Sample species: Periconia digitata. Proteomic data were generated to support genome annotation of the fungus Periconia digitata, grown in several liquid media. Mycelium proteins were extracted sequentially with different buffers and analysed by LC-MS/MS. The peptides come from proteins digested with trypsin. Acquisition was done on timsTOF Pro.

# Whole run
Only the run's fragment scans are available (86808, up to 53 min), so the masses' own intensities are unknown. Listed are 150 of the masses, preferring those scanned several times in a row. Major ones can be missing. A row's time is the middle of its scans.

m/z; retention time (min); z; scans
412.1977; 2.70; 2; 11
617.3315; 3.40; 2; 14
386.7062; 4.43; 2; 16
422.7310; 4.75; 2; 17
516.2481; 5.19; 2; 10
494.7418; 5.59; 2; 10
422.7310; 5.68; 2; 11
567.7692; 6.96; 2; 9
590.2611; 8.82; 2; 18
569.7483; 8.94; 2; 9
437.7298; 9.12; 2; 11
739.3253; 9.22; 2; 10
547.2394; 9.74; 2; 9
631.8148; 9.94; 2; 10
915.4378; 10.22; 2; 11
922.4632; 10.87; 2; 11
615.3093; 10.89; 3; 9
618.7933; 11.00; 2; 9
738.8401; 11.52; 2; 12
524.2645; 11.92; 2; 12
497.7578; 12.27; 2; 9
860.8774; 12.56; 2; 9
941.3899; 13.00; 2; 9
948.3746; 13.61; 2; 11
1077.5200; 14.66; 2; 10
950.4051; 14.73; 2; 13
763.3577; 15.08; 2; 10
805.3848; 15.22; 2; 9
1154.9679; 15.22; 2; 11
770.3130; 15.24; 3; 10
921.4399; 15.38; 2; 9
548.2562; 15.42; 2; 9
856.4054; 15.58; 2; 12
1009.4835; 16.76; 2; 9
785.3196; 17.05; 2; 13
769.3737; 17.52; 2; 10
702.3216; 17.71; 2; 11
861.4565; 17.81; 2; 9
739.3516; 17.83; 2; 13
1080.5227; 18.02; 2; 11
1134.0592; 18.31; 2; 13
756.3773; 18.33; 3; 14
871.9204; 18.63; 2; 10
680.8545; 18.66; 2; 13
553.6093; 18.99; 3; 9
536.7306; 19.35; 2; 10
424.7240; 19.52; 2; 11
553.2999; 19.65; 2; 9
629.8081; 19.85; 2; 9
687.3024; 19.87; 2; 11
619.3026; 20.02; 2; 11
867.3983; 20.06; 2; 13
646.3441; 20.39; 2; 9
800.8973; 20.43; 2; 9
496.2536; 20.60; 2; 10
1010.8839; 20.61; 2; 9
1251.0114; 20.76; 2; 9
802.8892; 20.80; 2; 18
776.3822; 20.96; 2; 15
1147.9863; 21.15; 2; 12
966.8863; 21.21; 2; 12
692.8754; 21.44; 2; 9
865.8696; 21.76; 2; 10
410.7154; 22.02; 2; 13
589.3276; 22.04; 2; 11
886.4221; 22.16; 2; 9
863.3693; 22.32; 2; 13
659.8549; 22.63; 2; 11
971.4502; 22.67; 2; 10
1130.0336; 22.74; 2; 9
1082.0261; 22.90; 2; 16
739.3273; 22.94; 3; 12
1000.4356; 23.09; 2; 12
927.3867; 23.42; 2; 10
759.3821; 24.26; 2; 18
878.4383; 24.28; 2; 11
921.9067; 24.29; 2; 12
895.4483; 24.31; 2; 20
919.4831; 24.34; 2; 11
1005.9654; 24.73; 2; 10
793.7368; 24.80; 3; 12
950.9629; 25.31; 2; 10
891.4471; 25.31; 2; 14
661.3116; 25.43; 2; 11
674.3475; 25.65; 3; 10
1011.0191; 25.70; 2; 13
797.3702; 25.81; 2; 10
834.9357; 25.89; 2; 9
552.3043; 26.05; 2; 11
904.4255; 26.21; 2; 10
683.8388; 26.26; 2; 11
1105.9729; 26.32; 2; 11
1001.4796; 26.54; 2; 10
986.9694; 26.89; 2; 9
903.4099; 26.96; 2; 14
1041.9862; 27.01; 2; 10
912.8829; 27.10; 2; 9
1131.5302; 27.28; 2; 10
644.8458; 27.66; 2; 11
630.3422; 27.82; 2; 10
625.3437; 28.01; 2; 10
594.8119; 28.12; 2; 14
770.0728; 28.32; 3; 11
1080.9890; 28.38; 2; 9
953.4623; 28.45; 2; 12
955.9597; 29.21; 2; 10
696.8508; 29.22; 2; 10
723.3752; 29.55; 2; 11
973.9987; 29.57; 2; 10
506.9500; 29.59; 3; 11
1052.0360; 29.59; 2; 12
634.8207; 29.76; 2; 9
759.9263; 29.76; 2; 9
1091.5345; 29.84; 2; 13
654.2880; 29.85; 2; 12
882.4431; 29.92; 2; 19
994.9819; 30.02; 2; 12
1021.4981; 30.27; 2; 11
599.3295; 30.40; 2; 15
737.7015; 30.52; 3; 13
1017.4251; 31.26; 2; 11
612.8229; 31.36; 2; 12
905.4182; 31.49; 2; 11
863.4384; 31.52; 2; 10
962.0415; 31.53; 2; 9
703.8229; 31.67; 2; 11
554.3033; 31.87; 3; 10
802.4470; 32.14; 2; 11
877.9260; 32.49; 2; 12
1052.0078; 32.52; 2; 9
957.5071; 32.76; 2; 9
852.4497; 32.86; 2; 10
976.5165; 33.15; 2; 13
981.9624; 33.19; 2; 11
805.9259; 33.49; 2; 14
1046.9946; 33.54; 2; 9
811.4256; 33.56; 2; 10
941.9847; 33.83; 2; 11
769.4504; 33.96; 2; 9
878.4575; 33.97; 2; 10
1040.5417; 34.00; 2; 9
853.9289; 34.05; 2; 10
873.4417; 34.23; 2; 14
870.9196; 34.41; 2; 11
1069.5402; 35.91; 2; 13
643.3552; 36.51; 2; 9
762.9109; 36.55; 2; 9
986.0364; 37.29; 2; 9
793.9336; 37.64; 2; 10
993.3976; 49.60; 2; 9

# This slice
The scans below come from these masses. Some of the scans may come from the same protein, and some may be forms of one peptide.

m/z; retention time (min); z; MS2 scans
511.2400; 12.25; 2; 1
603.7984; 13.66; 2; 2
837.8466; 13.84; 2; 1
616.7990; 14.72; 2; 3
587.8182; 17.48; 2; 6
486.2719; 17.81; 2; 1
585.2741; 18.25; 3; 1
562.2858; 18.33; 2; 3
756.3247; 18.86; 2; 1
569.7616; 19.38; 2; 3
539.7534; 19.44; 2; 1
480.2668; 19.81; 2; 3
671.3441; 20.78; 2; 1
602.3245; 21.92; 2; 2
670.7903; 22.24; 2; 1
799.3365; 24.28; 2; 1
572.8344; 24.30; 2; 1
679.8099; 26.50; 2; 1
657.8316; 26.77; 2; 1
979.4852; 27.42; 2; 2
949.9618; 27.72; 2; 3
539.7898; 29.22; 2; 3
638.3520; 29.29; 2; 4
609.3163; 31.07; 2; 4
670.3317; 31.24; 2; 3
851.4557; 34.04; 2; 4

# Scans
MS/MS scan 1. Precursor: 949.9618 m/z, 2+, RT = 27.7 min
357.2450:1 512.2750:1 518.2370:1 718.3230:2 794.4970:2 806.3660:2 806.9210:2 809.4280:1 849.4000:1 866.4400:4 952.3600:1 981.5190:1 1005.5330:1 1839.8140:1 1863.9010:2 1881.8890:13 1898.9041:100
Top candidate: TTAENAFNAIENHEPLK [tentative, 60%]
Peak identities: 866.4400 y7, 357.2450 y3, 849.4000 y7-NH3

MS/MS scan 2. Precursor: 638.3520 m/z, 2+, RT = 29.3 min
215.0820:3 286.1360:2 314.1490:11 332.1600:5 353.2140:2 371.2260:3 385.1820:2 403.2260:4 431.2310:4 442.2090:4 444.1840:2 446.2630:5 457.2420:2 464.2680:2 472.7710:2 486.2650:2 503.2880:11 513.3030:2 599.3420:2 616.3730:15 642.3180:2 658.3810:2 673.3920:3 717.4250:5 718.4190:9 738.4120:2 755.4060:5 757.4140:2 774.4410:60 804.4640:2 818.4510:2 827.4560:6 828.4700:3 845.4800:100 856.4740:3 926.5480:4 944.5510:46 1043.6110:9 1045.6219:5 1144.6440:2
Top candidate: MTVVAGTLGSALR [firm, 99%]
Peak identities: 845.4800 y9, 774.4410 y8, 944.5510 y10, 616.3730 y6, 314.1490 b3-H2O, 503.2880 y5, 1043.6110 y11, 827.4560 y9-H2O, 717.4250 y7, 755.4060 b8-H2O, 446.2630 y4, 332.1600 b3, 926.5480 y10-H2O, 431.2310 b4, 828.4700 y9-NH3, 215.0820 b2-H2O, 371.2260 internal TVVA, 757.4140 y8-NH3, 1144.6440 y12, 486.2650 y5-NH3, 513.3030 y11-H2O²⁺, 464.2680 y10-NH3²⁺, 599.3420 y6-NH3, 472.7710 y10²⁺, 642.3180 b7-H2O

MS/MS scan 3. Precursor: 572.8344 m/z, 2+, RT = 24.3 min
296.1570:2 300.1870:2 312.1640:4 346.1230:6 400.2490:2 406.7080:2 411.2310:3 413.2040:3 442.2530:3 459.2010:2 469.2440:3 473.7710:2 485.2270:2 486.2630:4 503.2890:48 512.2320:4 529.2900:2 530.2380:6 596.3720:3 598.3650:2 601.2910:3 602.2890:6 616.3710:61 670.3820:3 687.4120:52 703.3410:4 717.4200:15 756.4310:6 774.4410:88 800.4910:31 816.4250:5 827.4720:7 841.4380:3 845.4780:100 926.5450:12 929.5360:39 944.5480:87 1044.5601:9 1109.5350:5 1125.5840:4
Compared with scan 2, the neutral mass is about 131.04 Da lighter. The peaks in common include scan 2's y5, y6, y7, y8, y9 and y10. Shifted by that mass: scan 2's b4 to 300.1870 (b3 here).
Top candidate: TVVAGTLGSALR [firm, 99%]
Peak identities: 845.4780 y9, 774.4410 y8, 944.5480 y10, 616.3710 y6, 503.2890 y5, 717.4200 y7, 926.5450 y10-H2O, 827.4720 y9-H2O, 756.4310 y8-H2O, 486.2630 y5-NH3, 300.1870 b3, 598.3650 y6-H2O, 529.2900 b6

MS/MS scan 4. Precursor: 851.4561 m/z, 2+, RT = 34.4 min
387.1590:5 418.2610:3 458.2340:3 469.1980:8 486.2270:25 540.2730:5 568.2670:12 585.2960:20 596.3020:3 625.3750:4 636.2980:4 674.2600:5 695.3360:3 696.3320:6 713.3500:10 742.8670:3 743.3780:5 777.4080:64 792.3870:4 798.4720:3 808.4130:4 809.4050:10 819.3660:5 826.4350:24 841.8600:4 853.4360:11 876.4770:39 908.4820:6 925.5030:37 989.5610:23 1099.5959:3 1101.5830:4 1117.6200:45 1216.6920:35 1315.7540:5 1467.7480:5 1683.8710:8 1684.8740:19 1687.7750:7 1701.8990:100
Top candidate: SNANVVQIVPFDSAIK [good, 90%]
Peak identities: 1701.8990 parent, 777.4080 y7, 1117.6200 y10, 876.4770 y8, 925.5030 b9, 1216.6920 y11, 486.2270 b5, 826.4350 b8, 989.5610 y9, 585.2960 b6, 568.2670 b6-NH3, 809.4050 b8-NH3, 713.3500 b7, 469.1980 b5-NH3, 908.4820 b9-NH3, 696.3320 b7-NH3, 387.1590 b4, 1315.7540 y12, 418.2610 y4, 695.3360 b7-H2O, 458.2340 a5, 1099.5959 y10-H2O

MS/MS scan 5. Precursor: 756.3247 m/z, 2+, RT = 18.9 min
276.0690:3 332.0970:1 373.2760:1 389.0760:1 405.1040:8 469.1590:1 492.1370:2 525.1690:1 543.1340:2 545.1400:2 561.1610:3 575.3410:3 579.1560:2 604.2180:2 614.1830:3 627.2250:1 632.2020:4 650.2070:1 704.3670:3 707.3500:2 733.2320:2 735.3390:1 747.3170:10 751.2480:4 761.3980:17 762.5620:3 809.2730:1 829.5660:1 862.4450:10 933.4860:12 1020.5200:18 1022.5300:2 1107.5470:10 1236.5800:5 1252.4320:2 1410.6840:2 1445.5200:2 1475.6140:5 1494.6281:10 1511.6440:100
Top candidate: C[+57.0215]DESSATGESDLLK [firm, 99%]
Peak identities: 1511.6440 parent, 1020.5200 y10, 761.3980 y7, 933.4860 y9, 1107.5470 y11, 862.4450 y8, 747.3170 parent-H2O²⁺, 405.1040 b3, 1236.5800 y12, 751.2480 b7, 632.2020 b6-H2O, 276.0690 b2, 575.3410 y5, 561.1610 b5-H2O, 704.3670 y6, 492.1370 b4, 1252.4320 b12, 733.2320 b7-H2O, 650.2070 b6, 373.2760 y3

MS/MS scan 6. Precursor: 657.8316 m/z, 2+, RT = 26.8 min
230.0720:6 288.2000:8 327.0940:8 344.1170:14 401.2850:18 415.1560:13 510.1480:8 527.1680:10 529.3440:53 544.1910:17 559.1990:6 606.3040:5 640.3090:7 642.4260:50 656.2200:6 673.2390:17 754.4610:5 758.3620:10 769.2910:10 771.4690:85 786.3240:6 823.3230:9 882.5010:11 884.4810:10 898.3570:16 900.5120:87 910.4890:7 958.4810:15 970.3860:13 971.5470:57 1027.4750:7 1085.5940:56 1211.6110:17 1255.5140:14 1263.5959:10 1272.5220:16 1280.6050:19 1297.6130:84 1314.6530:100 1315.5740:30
Top candidate: NDNAEEIQLLR [firm, 99%]
Peak identities: 1314.6530 parent, 900.5120 y7, 771.4690 y6, 971.5470 y8, 1085.5940 y9, 529.3440 y4, 642.4260 y5, 401.2850 y3, 544.1910 b5, 673.2390 b6, 344.1170 b3, 415.1560 b4, 882.5010 y7-H2O, 527.1680 b5-NH3, 769.2910 b7-NH3, 288.2000 y2, 327.0940 b3-NH3, 1027.4750 b9, 786.3240 b7, 656.2200 b6-NH3

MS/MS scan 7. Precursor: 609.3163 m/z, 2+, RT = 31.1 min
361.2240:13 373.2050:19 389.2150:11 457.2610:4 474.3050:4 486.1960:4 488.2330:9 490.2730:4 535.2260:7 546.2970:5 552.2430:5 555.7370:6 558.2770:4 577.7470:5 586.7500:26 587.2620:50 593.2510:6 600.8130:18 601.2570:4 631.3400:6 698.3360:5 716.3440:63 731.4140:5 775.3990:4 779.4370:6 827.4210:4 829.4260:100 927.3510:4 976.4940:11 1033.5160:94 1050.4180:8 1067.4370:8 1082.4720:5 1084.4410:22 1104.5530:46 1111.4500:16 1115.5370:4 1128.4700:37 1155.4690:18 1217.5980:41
Top candidate: LAGFLEVDPEK [firm, 99%]
Peak identities: 829.4260 y7, 1033.5160 y9, 716.3440 y6, 1104.5530 y10, 373.2050 y3, 600.8130 parent-NH3²⁺, 361.2240 a4, 976.4940 y8, 389.2150 b4, 488.2330 y4, 631.3400 b6, 698.3360 y6-H2O, 827.4210 b8-H2O

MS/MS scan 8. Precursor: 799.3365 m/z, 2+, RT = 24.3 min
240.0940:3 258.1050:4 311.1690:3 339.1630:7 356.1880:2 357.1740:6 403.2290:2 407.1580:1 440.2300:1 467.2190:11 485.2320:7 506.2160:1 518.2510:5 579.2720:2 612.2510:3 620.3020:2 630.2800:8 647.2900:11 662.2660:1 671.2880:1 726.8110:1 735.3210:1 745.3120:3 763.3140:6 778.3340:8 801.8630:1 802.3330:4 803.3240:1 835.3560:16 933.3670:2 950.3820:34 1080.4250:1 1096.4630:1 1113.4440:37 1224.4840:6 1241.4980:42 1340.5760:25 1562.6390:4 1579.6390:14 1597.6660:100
Top candidate: EQVQYDGMEDLDR [firm, 99%]
Peak identities: 1597.6660 parent, 1241.4980 y10, 1113.4440 y9, 950.3820 y8, 1340.5760 y11, 835.3560 y7, 467.2190 b4-H2O, 647.2900 y5, 778.3340 y6, 630.2800 b5-H2O, 339.1630 b3-H2O, 485.2320 b4, 763.3140 b6, 357.1740 b3, 1224.4840 y10-NH3, 518.2510 y4, 802.3330 b7-H2O, 258.1050 b2, 745.3120 b6-H2O, 612.2510 y10-H2O²⁺, 240.0940 b2-H2O, 356.1880 internal QVQ, 933.3670 b8-H2O, 403.2290 y3, 1080.4250 b9, 735.3210 a6, 662.2660 y11-NH3²⁺, 803.3240 b7-NH3

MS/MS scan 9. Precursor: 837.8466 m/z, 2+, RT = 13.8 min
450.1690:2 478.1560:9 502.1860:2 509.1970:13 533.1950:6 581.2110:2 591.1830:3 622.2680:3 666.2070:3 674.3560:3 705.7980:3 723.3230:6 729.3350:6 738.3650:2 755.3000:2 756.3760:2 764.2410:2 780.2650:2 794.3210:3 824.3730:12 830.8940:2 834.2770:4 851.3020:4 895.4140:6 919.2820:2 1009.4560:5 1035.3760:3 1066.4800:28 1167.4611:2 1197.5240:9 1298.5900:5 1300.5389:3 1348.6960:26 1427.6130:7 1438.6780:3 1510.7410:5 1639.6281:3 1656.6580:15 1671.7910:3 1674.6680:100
Top candidate: SC[+57.0215]ETMGNATTIC[+57.0215]SDK [good, 90%]
Peak identities: 1674.6680 parent, 1066.4800 y10, 509.1970 y4, 824.3730 y7, 1197.5240 y11, 478.1560 b4, 1427.6130 y13, 723.3230 y6, 895.4140 y8, 1009.4560 y9, 1298.5900 y12, 834.2770 b8-NH3, 851.3020 b8, 666.2070 b6, 794.3210 y14²⁺, 1035.3760 b10-H2O, 591.1830 b5-H2O, 705.7980 y13-NH3²⁺, 780.2650 b7

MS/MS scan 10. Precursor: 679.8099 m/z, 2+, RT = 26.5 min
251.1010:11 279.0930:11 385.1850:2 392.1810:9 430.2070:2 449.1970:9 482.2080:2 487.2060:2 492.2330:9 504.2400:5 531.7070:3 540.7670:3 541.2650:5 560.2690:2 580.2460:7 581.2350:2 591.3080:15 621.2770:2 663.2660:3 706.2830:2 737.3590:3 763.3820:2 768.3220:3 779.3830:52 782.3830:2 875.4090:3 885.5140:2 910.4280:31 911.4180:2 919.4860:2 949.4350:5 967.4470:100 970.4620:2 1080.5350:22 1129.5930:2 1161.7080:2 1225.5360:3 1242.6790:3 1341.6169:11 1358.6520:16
Top candidate: DYLGMTSVSTER [firm, 99%]
Peak identities: 967.4470 y9, 779.3830 y7, 910.4280 y8, 1080.5350 y10, 591.3080 y5, 279.0930 b2, 251.1010 a2, 492.2330 y4, 392.1810 b3, 449.1970 b4, 580.2460 b5, 949.4350 y9-H2O, 540.7670 y10²⁺, 768.3220 b7

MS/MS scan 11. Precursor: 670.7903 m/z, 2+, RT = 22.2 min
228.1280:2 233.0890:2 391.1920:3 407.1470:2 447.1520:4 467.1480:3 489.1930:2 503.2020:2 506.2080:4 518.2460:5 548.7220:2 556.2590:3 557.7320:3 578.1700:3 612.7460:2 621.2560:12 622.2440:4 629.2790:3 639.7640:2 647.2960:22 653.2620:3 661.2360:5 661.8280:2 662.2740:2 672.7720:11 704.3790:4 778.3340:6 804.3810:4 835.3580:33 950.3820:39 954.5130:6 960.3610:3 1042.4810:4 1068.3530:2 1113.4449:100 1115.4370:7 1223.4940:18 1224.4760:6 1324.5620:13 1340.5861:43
Relative to scan 8, this peptide measures about 257.09 Da lighter. The peaks in common include scan 8's y5, y6, y7, y8 and y9.
Top candidate: VQYDGMEDLDR [firm, 99%]
Peak identities: 1113.4449 y9, 950.3820 y8, 835.3580 y7, 647.2960 y5, 1223.4940 y10-H2O, 621.2560 y10²⁺, 1224.4760 y10-NH3, 778.3340 y6, 629.2790 y5-H2O, 391.1920 b3, 662.2740 parent-NH3²⁺, 489.1930 b4-NH3, 612.7460 y10-NH3²⁺

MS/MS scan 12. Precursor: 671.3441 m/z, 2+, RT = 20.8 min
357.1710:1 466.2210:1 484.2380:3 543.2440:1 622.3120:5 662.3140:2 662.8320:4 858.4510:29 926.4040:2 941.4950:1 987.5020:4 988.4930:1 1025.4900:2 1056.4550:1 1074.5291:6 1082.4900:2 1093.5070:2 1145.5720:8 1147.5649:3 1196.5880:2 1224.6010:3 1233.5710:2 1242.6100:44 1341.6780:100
Top candidate: VPASEPTDIDGIK [firm, 99%]
Peak identities: 1341.6780 parent, 1242.6100 y12, 858.4510 y8, 1145.5720 y11, 1074.5291 y10, 662.8320 parent-NH3²⁺, 987.5020 y9, 484.2380 b5, 1224.6010 y12-H2O, 1025.4900 b10, 1082.4900 b11, 466.2210 b5-H2O

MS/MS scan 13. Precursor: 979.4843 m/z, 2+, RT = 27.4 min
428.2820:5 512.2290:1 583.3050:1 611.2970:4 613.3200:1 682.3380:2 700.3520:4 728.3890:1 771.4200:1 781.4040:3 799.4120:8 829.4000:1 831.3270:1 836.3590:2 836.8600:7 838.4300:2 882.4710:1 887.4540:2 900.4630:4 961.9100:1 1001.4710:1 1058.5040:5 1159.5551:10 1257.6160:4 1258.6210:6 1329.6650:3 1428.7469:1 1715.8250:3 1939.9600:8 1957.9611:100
Top candidate: ELGETVAVTGDGTNDAPALK [good, 90%]
Peak identities: 1957.9611 parent, 1159.5551 y12, 799.4120 b8, 1258.6210 y13, 428.2820 y4, 1058.5040 y11, 611.2970 b6-H2O, 700.3520 b7, 900.4630 b9, 1329.6650 y14, 781.4040 b8-H2O, 1715.8250 y18, 682.3380 b7-H2O, 728.3890 y7, 512.2290 b5-H2O, 1001.4710 y10, 771.4200 a8, 1428.7469 y15, 882.4710 b9-H2O

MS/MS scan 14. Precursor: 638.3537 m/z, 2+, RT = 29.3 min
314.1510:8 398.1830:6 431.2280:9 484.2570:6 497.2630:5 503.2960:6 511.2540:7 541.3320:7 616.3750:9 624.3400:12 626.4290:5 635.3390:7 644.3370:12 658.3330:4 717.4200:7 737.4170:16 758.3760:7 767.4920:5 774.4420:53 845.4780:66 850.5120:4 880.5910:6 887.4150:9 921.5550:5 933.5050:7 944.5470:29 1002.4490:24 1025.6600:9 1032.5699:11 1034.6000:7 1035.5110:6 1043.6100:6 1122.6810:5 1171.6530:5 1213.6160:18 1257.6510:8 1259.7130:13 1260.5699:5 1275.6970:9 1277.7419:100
The same precursor as scan 2 and at about the same time. The peaks in common include that scan's b4, y5, y6, y7, y8, y9, y10 and y11.
Top candidate: MTVVAGTLGSALR [firm, 99%]
Peak identities: 845.4780 y9, 774.4420 y8, 944.5470 y10, 1275.6970 parent, 431.2280 b4, 616.3750 y6, 314.1510 b3-H2O, 717.4200 y7, 1043.6100 y11, 484.2570 b5-H2O, 503.2960 y5

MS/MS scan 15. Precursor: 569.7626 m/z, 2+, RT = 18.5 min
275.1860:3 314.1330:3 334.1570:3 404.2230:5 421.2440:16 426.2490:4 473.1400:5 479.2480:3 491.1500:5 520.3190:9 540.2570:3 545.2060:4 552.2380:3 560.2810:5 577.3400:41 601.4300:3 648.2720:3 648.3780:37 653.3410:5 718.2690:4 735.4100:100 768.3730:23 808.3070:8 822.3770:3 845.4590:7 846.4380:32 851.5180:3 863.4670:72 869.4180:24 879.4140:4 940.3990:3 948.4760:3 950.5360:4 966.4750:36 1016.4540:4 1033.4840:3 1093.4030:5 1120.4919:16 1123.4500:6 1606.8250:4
Top candidate: DC[+57.0215]QSAGVFVR [firm, 99%]
Peak identities: 735.4100 y7, 863.4670 y8, 577.3400 y5, 648.3780 y6, 846.4380 y8-NH3, 520.3190 y4, 845.4590 y8-H2O, 473.1400 b4-H2O, 404.2230 y3-NH3, 491.1500 b4, 718.2690 b7

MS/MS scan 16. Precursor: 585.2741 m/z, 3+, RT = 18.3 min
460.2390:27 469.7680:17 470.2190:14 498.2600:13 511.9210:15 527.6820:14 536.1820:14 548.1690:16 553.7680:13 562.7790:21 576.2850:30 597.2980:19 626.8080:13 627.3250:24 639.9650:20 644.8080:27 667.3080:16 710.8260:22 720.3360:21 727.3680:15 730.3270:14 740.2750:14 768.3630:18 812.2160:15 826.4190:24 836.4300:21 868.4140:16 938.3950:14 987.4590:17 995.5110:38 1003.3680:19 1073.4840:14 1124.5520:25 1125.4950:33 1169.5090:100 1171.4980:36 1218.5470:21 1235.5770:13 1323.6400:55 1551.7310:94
Top candidate: SDLDAQEGIEVHPDTK [good, 90%]
Peak identities: 1323.6400 y12, 995.5110 y9, 460.2390 y4, 1124.5520 y10, 710.8260 y13-H2O²⁺, 562.7790 y10²⁺, 597.2980 y5, 1235.5770 y11-NH3, 626.8080 y11²⁺, 498.2600 y9²⁺, 553.7680 y10-H2O²⁺

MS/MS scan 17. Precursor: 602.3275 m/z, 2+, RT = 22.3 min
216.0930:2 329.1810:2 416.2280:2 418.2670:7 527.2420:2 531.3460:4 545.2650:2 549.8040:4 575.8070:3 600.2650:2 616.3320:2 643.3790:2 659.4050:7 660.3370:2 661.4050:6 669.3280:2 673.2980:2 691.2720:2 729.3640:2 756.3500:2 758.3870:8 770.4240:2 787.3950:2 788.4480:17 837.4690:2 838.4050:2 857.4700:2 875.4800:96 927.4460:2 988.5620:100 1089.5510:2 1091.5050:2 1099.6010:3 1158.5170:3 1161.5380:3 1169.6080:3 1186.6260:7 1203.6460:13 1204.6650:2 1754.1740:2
Top candidate: SQISEQLSAIK [firm, 99%]
Peak identities: 988.5620 y9, 875.4800 y8, 788.4480 y7, 1203.6460 parent, 418.2670 y4, 659.4050 y6, 531.3460 y5, 549.8040 y10-H2O²⁺, 1099.6010 y10-NH3, 527.2420 b5-H2O, 857.4700 y8-H2O, 927.4460 b9-NH3, 329.1810 b3

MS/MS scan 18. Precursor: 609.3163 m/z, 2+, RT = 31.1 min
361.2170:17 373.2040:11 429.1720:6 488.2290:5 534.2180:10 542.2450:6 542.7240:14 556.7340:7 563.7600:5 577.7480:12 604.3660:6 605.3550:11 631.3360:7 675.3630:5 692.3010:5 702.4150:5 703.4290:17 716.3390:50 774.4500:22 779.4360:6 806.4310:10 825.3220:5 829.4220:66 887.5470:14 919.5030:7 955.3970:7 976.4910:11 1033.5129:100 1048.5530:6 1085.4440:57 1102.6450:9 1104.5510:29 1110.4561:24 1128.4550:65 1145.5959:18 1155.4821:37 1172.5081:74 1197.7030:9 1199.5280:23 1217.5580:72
The same precursor as scan 7 and at about the same time. Recurring here: scan 7's b6, y3, y4, y6, y7, y8, y9 and y10.
Top candidate: LAGFLEVDPEK [firm, 99%]
Peak identities: 1033.5129 y9, 829.4220 y7, 716.3390 y6, 1104.5510 y10, 373.2040 y3, 976.4910 y8, 631.3360 b6, 488.2290 y4

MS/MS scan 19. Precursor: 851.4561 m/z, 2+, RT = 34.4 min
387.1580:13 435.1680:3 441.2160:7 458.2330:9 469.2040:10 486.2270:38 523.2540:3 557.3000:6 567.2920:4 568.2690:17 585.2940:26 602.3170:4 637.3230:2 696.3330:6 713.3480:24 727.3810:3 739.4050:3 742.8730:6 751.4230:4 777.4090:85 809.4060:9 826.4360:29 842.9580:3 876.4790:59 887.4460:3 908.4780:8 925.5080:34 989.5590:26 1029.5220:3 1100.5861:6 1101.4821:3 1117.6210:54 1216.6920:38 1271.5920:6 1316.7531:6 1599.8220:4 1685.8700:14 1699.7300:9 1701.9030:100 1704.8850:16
The same precursor as scan 4 and at about the same time. Shared peaks include that scan's b7, b8, b9, y7, y8, y9, y10 and y11.
Top candidate: SNANVVQIVPFDSAIK [good, 90%]
Peak identities: 1701.9030 parent, 777.4090 y7, 876.4790 y8, 1117.6210 y10, 486.2270 b5, 1216.6920 y11, 925.5080 b9, 826.4360 b8, 989.5590 y9, 585.2940 b6, 713.3480 b7, 568.2690 b6-NH3, 387.1580 b4, 469.2040 b5-NH3, 458.2330 a5, 809.4060 b8-NH3, 908.4780 b9-NH3, 696.3330 b7-NH3, 557.3000 a6, 1100.5861 y10-NH3, 567.2920 b6-H2O, 842.9580 parent-NH3²⁺

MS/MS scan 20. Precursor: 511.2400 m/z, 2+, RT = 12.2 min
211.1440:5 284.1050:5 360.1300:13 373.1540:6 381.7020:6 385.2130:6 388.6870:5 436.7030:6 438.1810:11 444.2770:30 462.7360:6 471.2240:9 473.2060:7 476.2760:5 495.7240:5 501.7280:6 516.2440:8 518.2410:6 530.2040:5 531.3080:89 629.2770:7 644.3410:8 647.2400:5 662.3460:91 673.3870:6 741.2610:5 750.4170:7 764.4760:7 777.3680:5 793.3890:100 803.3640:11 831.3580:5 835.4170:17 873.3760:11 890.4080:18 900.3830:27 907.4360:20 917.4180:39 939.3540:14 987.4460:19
Top candidate: NNMMSPTVK [firm, 99%]
Peak identities: 793.3890 y7, 662.3460 y6, 531.3080 y5, 444.2770 y4, 907.4360 y8, 890.4080 y8-NH3, 360.1300 b3, 644.3410 y6-H2O, 388.6870 y7-NH3²⁺

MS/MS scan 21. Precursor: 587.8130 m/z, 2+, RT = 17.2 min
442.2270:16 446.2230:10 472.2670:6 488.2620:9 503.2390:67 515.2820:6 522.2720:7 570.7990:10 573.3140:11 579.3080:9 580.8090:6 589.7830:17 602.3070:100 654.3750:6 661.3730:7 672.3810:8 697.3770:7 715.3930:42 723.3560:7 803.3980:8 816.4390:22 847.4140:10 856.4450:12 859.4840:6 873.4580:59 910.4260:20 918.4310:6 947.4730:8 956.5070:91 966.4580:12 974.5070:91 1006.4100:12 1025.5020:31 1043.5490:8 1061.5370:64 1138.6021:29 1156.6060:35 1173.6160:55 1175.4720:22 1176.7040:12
Top candidate: LSTGTIVGPDSK [firm, 99%]
Peak identities: 602.3070 y6, 956.5070 y10-H2O, 974.5070 y10, 503.2390 y5, 1061.5370 y11, 873.4580 y9, 715.3930 y7, 816.4390 y8, 442.2270 b5-H2O, 856.4450 y9-NH3, 573.3140 b6, 446.2230 y4, 579.3080 parent-NH3²⁺, 672.3810 b7, 522.2720 y11-H2O²⁺, 697.3770 y7-H2O, 654.3750 b7-H2O

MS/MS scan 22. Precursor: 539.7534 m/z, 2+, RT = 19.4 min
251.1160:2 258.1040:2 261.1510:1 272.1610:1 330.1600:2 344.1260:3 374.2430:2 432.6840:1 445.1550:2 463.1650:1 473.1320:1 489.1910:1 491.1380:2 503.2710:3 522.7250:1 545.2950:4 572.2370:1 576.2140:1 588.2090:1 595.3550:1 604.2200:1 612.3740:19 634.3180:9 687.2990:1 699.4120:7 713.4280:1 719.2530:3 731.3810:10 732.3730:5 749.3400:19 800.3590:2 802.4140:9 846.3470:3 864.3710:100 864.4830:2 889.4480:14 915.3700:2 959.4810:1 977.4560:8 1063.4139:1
Top candidate: TLDDMELNK [firm, 99%]
Peak identities: 864.3710 y7, 749.3400 y6, 634.3180 y5, 977.4560 y8, 846.3470 y7-H2O, 503.2710 y4, 491.1380 internal DDME, 915.3700 b8-NH3, 374.2430 y3, 330.1600 b3, 800.3590 b7-H2O, 261.1510 y2, 432.6840 y7²⁺
Apparently also in the isolation window: STSAWGLEAR, charge 2, m/z 539.27; its peaks: 545.2950 y5, 731.3810 y6, 802.4140 y7, 889.4480 y8

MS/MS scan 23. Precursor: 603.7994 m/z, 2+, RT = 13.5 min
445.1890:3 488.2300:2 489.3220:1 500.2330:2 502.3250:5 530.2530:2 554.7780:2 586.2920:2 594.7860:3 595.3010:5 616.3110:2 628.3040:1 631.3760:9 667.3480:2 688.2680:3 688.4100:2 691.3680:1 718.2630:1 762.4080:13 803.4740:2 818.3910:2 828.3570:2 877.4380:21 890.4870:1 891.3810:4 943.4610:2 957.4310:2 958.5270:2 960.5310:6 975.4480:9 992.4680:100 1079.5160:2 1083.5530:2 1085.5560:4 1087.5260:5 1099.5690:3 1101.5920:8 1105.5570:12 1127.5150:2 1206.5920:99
Against scan 22, this peptide measures about 128.09 Da heavier. Shifted by that mass: that scan's y3 to 502.3250 (y4 here), y4 to 631.3760 (y5 here), y5 to 762.4080 (y6 here), y6 to 877.4380 (y7 here), y7 to 992.4680 (y8 here).
Top candidate: TLDDMELNKK [firm, 99%]
Peak identities: 992.4680 y8, 1206.5920 parent, 877.4380 y7, 762.4080 y6, 1105.5570 y9, 631.3760 y5, 975.4480 y8-NH3, 1087.5260 y9-H2O, 502.3250 y4, 595.3010 parent-NH3²⁺, 594.7860 parent-H2O²⁺, 445.1890 b4, 488.2300 y8-NH3²⁺

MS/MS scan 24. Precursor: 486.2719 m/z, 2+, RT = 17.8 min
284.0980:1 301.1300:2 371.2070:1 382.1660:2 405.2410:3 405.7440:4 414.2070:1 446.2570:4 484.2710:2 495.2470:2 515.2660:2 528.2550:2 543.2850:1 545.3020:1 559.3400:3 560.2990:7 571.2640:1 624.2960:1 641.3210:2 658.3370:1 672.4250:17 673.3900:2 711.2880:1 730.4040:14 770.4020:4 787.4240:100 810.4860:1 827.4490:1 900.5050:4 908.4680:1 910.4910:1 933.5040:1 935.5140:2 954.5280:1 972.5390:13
Top candidate: ALGGINGIEK [firm, 99%]
Peak identities: 787.4240 y8, 730.4040 y7, 560.2990 y5, 770.4020 y8-NH3, 446.2570 y4, 900.5050 y9

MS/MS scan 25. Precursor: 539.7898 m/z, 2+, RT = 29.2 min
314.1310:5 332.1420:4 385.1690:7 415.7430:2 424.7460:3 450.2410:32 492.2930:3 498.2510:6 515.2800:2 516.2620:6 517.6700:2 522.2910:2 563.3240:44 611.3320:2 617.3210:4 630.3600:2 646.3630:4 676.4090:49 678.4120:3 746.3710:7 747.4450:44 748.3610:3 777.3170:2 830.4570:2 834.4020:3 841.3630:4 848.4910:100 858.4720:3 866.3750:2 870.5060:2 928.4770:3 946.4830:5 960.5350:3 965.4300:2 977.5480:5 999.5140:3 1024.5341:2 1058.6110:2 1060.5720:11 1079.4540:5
Top candidate: TETALLGFAR [firm, 99%]
Peak identities: 848.4910 y8, 676.4090 y6, 747.4450 y7, 563.3240 y5, 450.2410 y4, 385.1690 b4-H2O, 498.2510 b5-H2O, 516.2620 b5, 314.1310 b3-H2O, 332.1420 b3, 424.7460 y8²⁺, 611.3320 b6-H2O, 415.7430 y8-H2O²⁺

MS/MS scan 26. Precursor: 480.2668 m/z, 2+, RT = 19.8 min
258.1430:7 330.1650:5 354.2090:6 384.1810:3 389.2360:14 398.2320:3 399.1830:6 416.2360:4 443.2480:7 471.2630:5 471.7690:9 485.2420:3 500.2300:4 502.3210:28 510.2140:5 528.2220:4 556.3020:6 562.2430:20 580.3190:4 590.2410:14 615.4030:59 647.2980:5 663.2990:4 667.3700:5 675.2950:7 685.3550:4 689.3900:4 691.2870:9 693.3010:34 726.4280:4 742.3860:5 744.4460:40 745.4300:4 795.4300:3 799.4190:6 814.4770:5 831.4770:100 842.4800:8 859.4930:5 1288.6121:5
Top candidate: GASEILLEK [firm, 98%]
Peak identities: 831.4770 y7, 615.4030 y5, 744.4460 y6, 502.3210 y4, 389.2360 y3, 258.1430 y2-H2O, 443.2480 y8-NH3²⁺, 471.2630 parent-H2O²⁺, 330.1650 internal SEI, 726.4280 y6-H2O

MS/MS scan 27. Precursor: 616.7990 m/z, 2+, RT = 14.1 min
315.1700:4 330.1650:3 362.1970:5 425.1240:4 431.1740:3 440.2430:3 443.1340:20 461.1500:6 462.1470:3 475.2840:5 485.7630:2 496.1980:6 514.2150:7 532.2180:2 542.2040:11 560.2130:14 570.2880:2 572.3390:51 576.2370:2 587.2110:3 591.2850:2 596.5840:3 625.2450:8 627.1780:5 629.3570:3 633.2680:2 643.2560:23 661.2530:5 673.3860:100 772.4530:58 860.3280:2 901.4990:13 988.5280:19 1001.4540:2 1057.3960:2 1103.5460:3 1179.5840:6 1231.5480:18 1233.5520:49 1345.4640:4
Top candidate: EDSEVTPLQSK [firm, 99%]
Peak identities: 673.3860 y6, 772.4530 y7, 572.3390 y5, 643.2560 b6-H2O, 443.1340 b4-H2O, 988.5280 y9, 560.2130 b5, 901.4990 y8, 542.2040 b5-H2O, 461.1500 b4, 475.2840 y4, 362.1970 y3, 1103.5460 y10, 330.1650 internal EVT, 431.1740 internal DSEV, 485.7630 y9-H2O²⁺

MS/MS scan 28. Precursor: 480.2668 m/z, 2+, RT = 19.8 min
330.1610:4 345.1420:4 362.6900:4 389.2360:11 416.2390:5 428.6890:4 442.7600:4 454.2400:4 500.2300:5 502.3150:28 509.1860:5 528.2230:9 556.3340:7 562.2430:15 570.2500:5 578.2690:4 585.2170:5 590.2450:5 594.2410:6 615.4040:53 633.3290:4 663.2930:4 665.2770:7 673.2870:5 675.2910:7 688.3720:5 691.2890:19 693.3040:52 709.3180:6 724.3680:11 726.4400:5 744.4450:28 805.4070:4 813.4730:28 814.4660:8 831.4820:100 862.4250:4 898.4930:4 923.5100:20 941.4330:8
Same precursor as scan 26 and at about the same time. The peaks in common include that scan's y3, y4, y5, y6 and y7.
Top candidate: GASEILLEK [good, 85%]
Peak identities: 831.4820 y7, 615.4040 y5, 502.3150 y4, 744.4450 y6, 813.4730 y7-H2O, 389.2360 y3, 814.4660 y7-NH3, 726.4400 y6-H2O, 416.2390 y7²⁺, 330.1610 internal SEI, 345.1420 b4, 442.7600 y8-H2O²⁺

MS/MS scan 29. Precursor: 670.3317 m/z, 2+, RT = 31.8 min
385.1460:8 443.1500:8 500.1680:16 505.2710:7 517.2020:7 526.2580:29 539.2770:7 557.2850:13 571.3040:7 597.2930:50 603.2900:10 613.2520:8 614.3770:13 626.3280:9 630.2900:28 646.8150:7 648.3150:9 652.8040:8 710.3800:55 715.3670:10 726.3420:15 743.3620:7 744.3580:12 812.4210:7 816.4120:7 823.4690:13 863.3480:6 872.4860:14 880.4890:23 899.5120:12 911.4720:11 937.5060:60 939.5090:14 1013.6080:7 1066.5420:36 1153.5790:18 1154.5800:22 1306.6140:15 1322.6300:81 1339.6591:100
Top candidate: WSEGGLLAGDVVH [firm, 99%]
Peak identities: 1339.6591 parent, 937.5060 y10, 710.3800 y7, 597.2930 y6, 1066.5420 y11, 526.2580 y5, 630.2900 b6, 880.4890 y9, 1154.5800 y12 13C, 1153.5790 y12, 823.4690 y8, 385.1460 b3-H2O, 517.2020 b5, 743.3620 b7

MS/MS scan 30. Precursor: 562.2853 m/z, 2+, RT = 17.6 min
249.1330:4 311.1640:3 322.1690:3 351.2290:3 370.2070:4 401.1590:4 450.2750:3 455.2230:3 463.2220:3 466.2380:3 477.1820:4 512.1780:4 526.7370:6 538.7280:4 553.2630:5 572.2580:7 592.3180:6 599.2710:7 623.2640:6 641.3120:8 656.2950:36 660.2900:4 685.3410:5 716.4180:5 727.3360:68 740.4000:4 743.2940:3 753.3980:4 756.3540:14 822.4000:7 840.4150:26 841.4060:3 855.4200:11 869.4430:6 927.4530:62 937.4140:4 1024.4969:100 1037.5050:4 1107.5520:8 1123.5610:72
Top candidate: VPSIAGSQDIH [firm, 99%]
Peak identities: 1024.4969 y10, 727.3360 y7, 927.4530 y9, 656.2950 y6, 840.4150 y8, 855.4200 b9, 599.2710 y5, 822.4000 y8-H2O, 740.4000 b8, 455.2230 y9-H2O²⁺, 450.2750 b5-H2O

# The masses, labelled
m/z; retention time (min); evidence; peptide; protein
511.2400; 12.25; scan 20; NNMMSPTVK; Eukaryotic translation initiation factor 3 subunit L (A0A9W4USP4)
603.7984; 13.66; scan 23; TLDDMELNKK; Eukaryotic translation initiation factor 3 subunit L (A0A9W4USP4)
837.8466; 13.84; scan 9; SC[+57.0215]ETMGNATTIC[+57.0215]SDK; Calcium-transporting ATPase (A0A9W4XQC6)
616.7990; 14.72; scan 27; EDSEVTPLQSK; Calcium-transporting ATPase (A0A9W4XQC6)
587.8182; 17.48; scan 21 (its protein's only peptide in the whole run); LSTGTIVGPDSK; Uncharacterized protein (A0A9W4UNI7) (rests on one peptide)
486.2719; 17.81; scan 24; ALGGINGIEK; Calcium-transporting ATPase (A0A9W4XQC6)
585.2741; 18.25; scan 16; SDLDAQEGIEVHPDTK; Calcium-transporting ATPase (A0A9W4XQC6)
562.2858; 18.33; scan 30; VPSIAGSQDIH; Eukaryotic translation initiation factor 3 subunit L (A0A9W4USP4)
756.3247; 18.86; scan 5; C[+57.0215]DESSATGESDLLK; Calcium-transporting ATPase (A0A9W4XQC6)
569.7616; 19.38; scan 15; DC[+57.0215]QSAGVFVR; Calcium-transporting ATPase (A0A9W4XQC6)
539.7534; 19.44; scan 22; TLDDMELNK; Eukaryotic translation initiation factor 3 subunit L (A0A9W4USP4)
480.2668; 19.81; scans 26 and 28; GASEILLEK; Calcium-transporting ATPase (A0A9W4XQC6)
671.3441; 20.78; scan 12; VPASEPTDIDGIK; Calcium-transporting ATPase (A0A9W4XQC6)
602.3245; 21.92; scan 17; SQISEQLSAIK; Eukaryotic translation initiation factor 3 subunit L (A0A9W4USP4)
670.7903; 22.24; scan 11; VQYDGMEDLDR; Eukaryotic translation initiation factor 3 subunit L (A0A9W4USP4)
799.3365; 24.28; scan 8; EQVQYDGMEDLDR; Eukaryotic translation initiation factor 3 subunit L (A0A9W4USP4)
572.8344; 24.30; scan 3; TVVAGTLGSALR; Calcium-transporting ATPase (A0A9W4XQC6)
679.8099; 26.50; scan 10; DYLGMTSVSTER; Calcium-transporting ATPase (A0A9W4XQC6)
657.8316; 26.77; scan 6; NDNAEEIQLLR; Eukaryotic translation initiation factor 3 subunit L (A0A9W4USP4)
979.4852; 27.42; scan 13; ELGETVAVTGDGTNDAPALK; Calcium-transporting ATPase (A0A9W4XQC6)
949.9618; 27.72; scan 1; TTAENAFNAIENHEPLK (uncertain); Calcium-transporting ATPase (A0A9W4XQC6), if the peptide is right
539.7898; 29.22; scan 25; TETALLGFAR; Calcium-transporting ATPase (A0A9W4XQC6)
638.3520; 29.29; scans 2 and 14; MTVVAGTLGSALR; Calcium-transporting ATPase (A0A9W4XQC6)
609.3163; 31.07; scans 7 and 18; LAGFLEVDPEK; Eukaryotic translation initiation factor 3 subunit L (A0A9W4USP4)
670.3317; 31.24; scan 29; WSEGGLLAGDVVH; Eukaryotic translation initiation factor 3 subunit L (A0A9W4USP4)
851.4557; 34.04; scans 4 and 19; SNANVVQIVPFDSAIK; Calcium-transporting ATPase (A0A9W4XQC6)

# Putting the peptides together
- Scans 2, 3, 4, 5, 9, 10, 12, 13, 14, 15, 16, 19, 24, 25, 26, 27 and 28: 14 peptides of Calcium-transporting ATPase (PDIGIT_LOCUS1815, A0A9W4XQC6). These scans cover residues 199-208, 414-427, 484-494, 585-599, 608-620, 628-640, 698-735, 754-762, 858-867, 934-953 and 1352-1367 of its 1420 residues. Scan 1 may belong here too.
- Scans 6, 7, 8, 11, 17, 18, 20, 22, 23, 29 and 30: 10 peptides of Eukaryotic translation initiation factor 3 subunit L (PDIGIT_LOCUS13598, A0A9W4USP4). These scans cover residues 24-47, 122-132, 154-164, 209-218, 368-376, 390-400 and 417-429 of its 465 residues.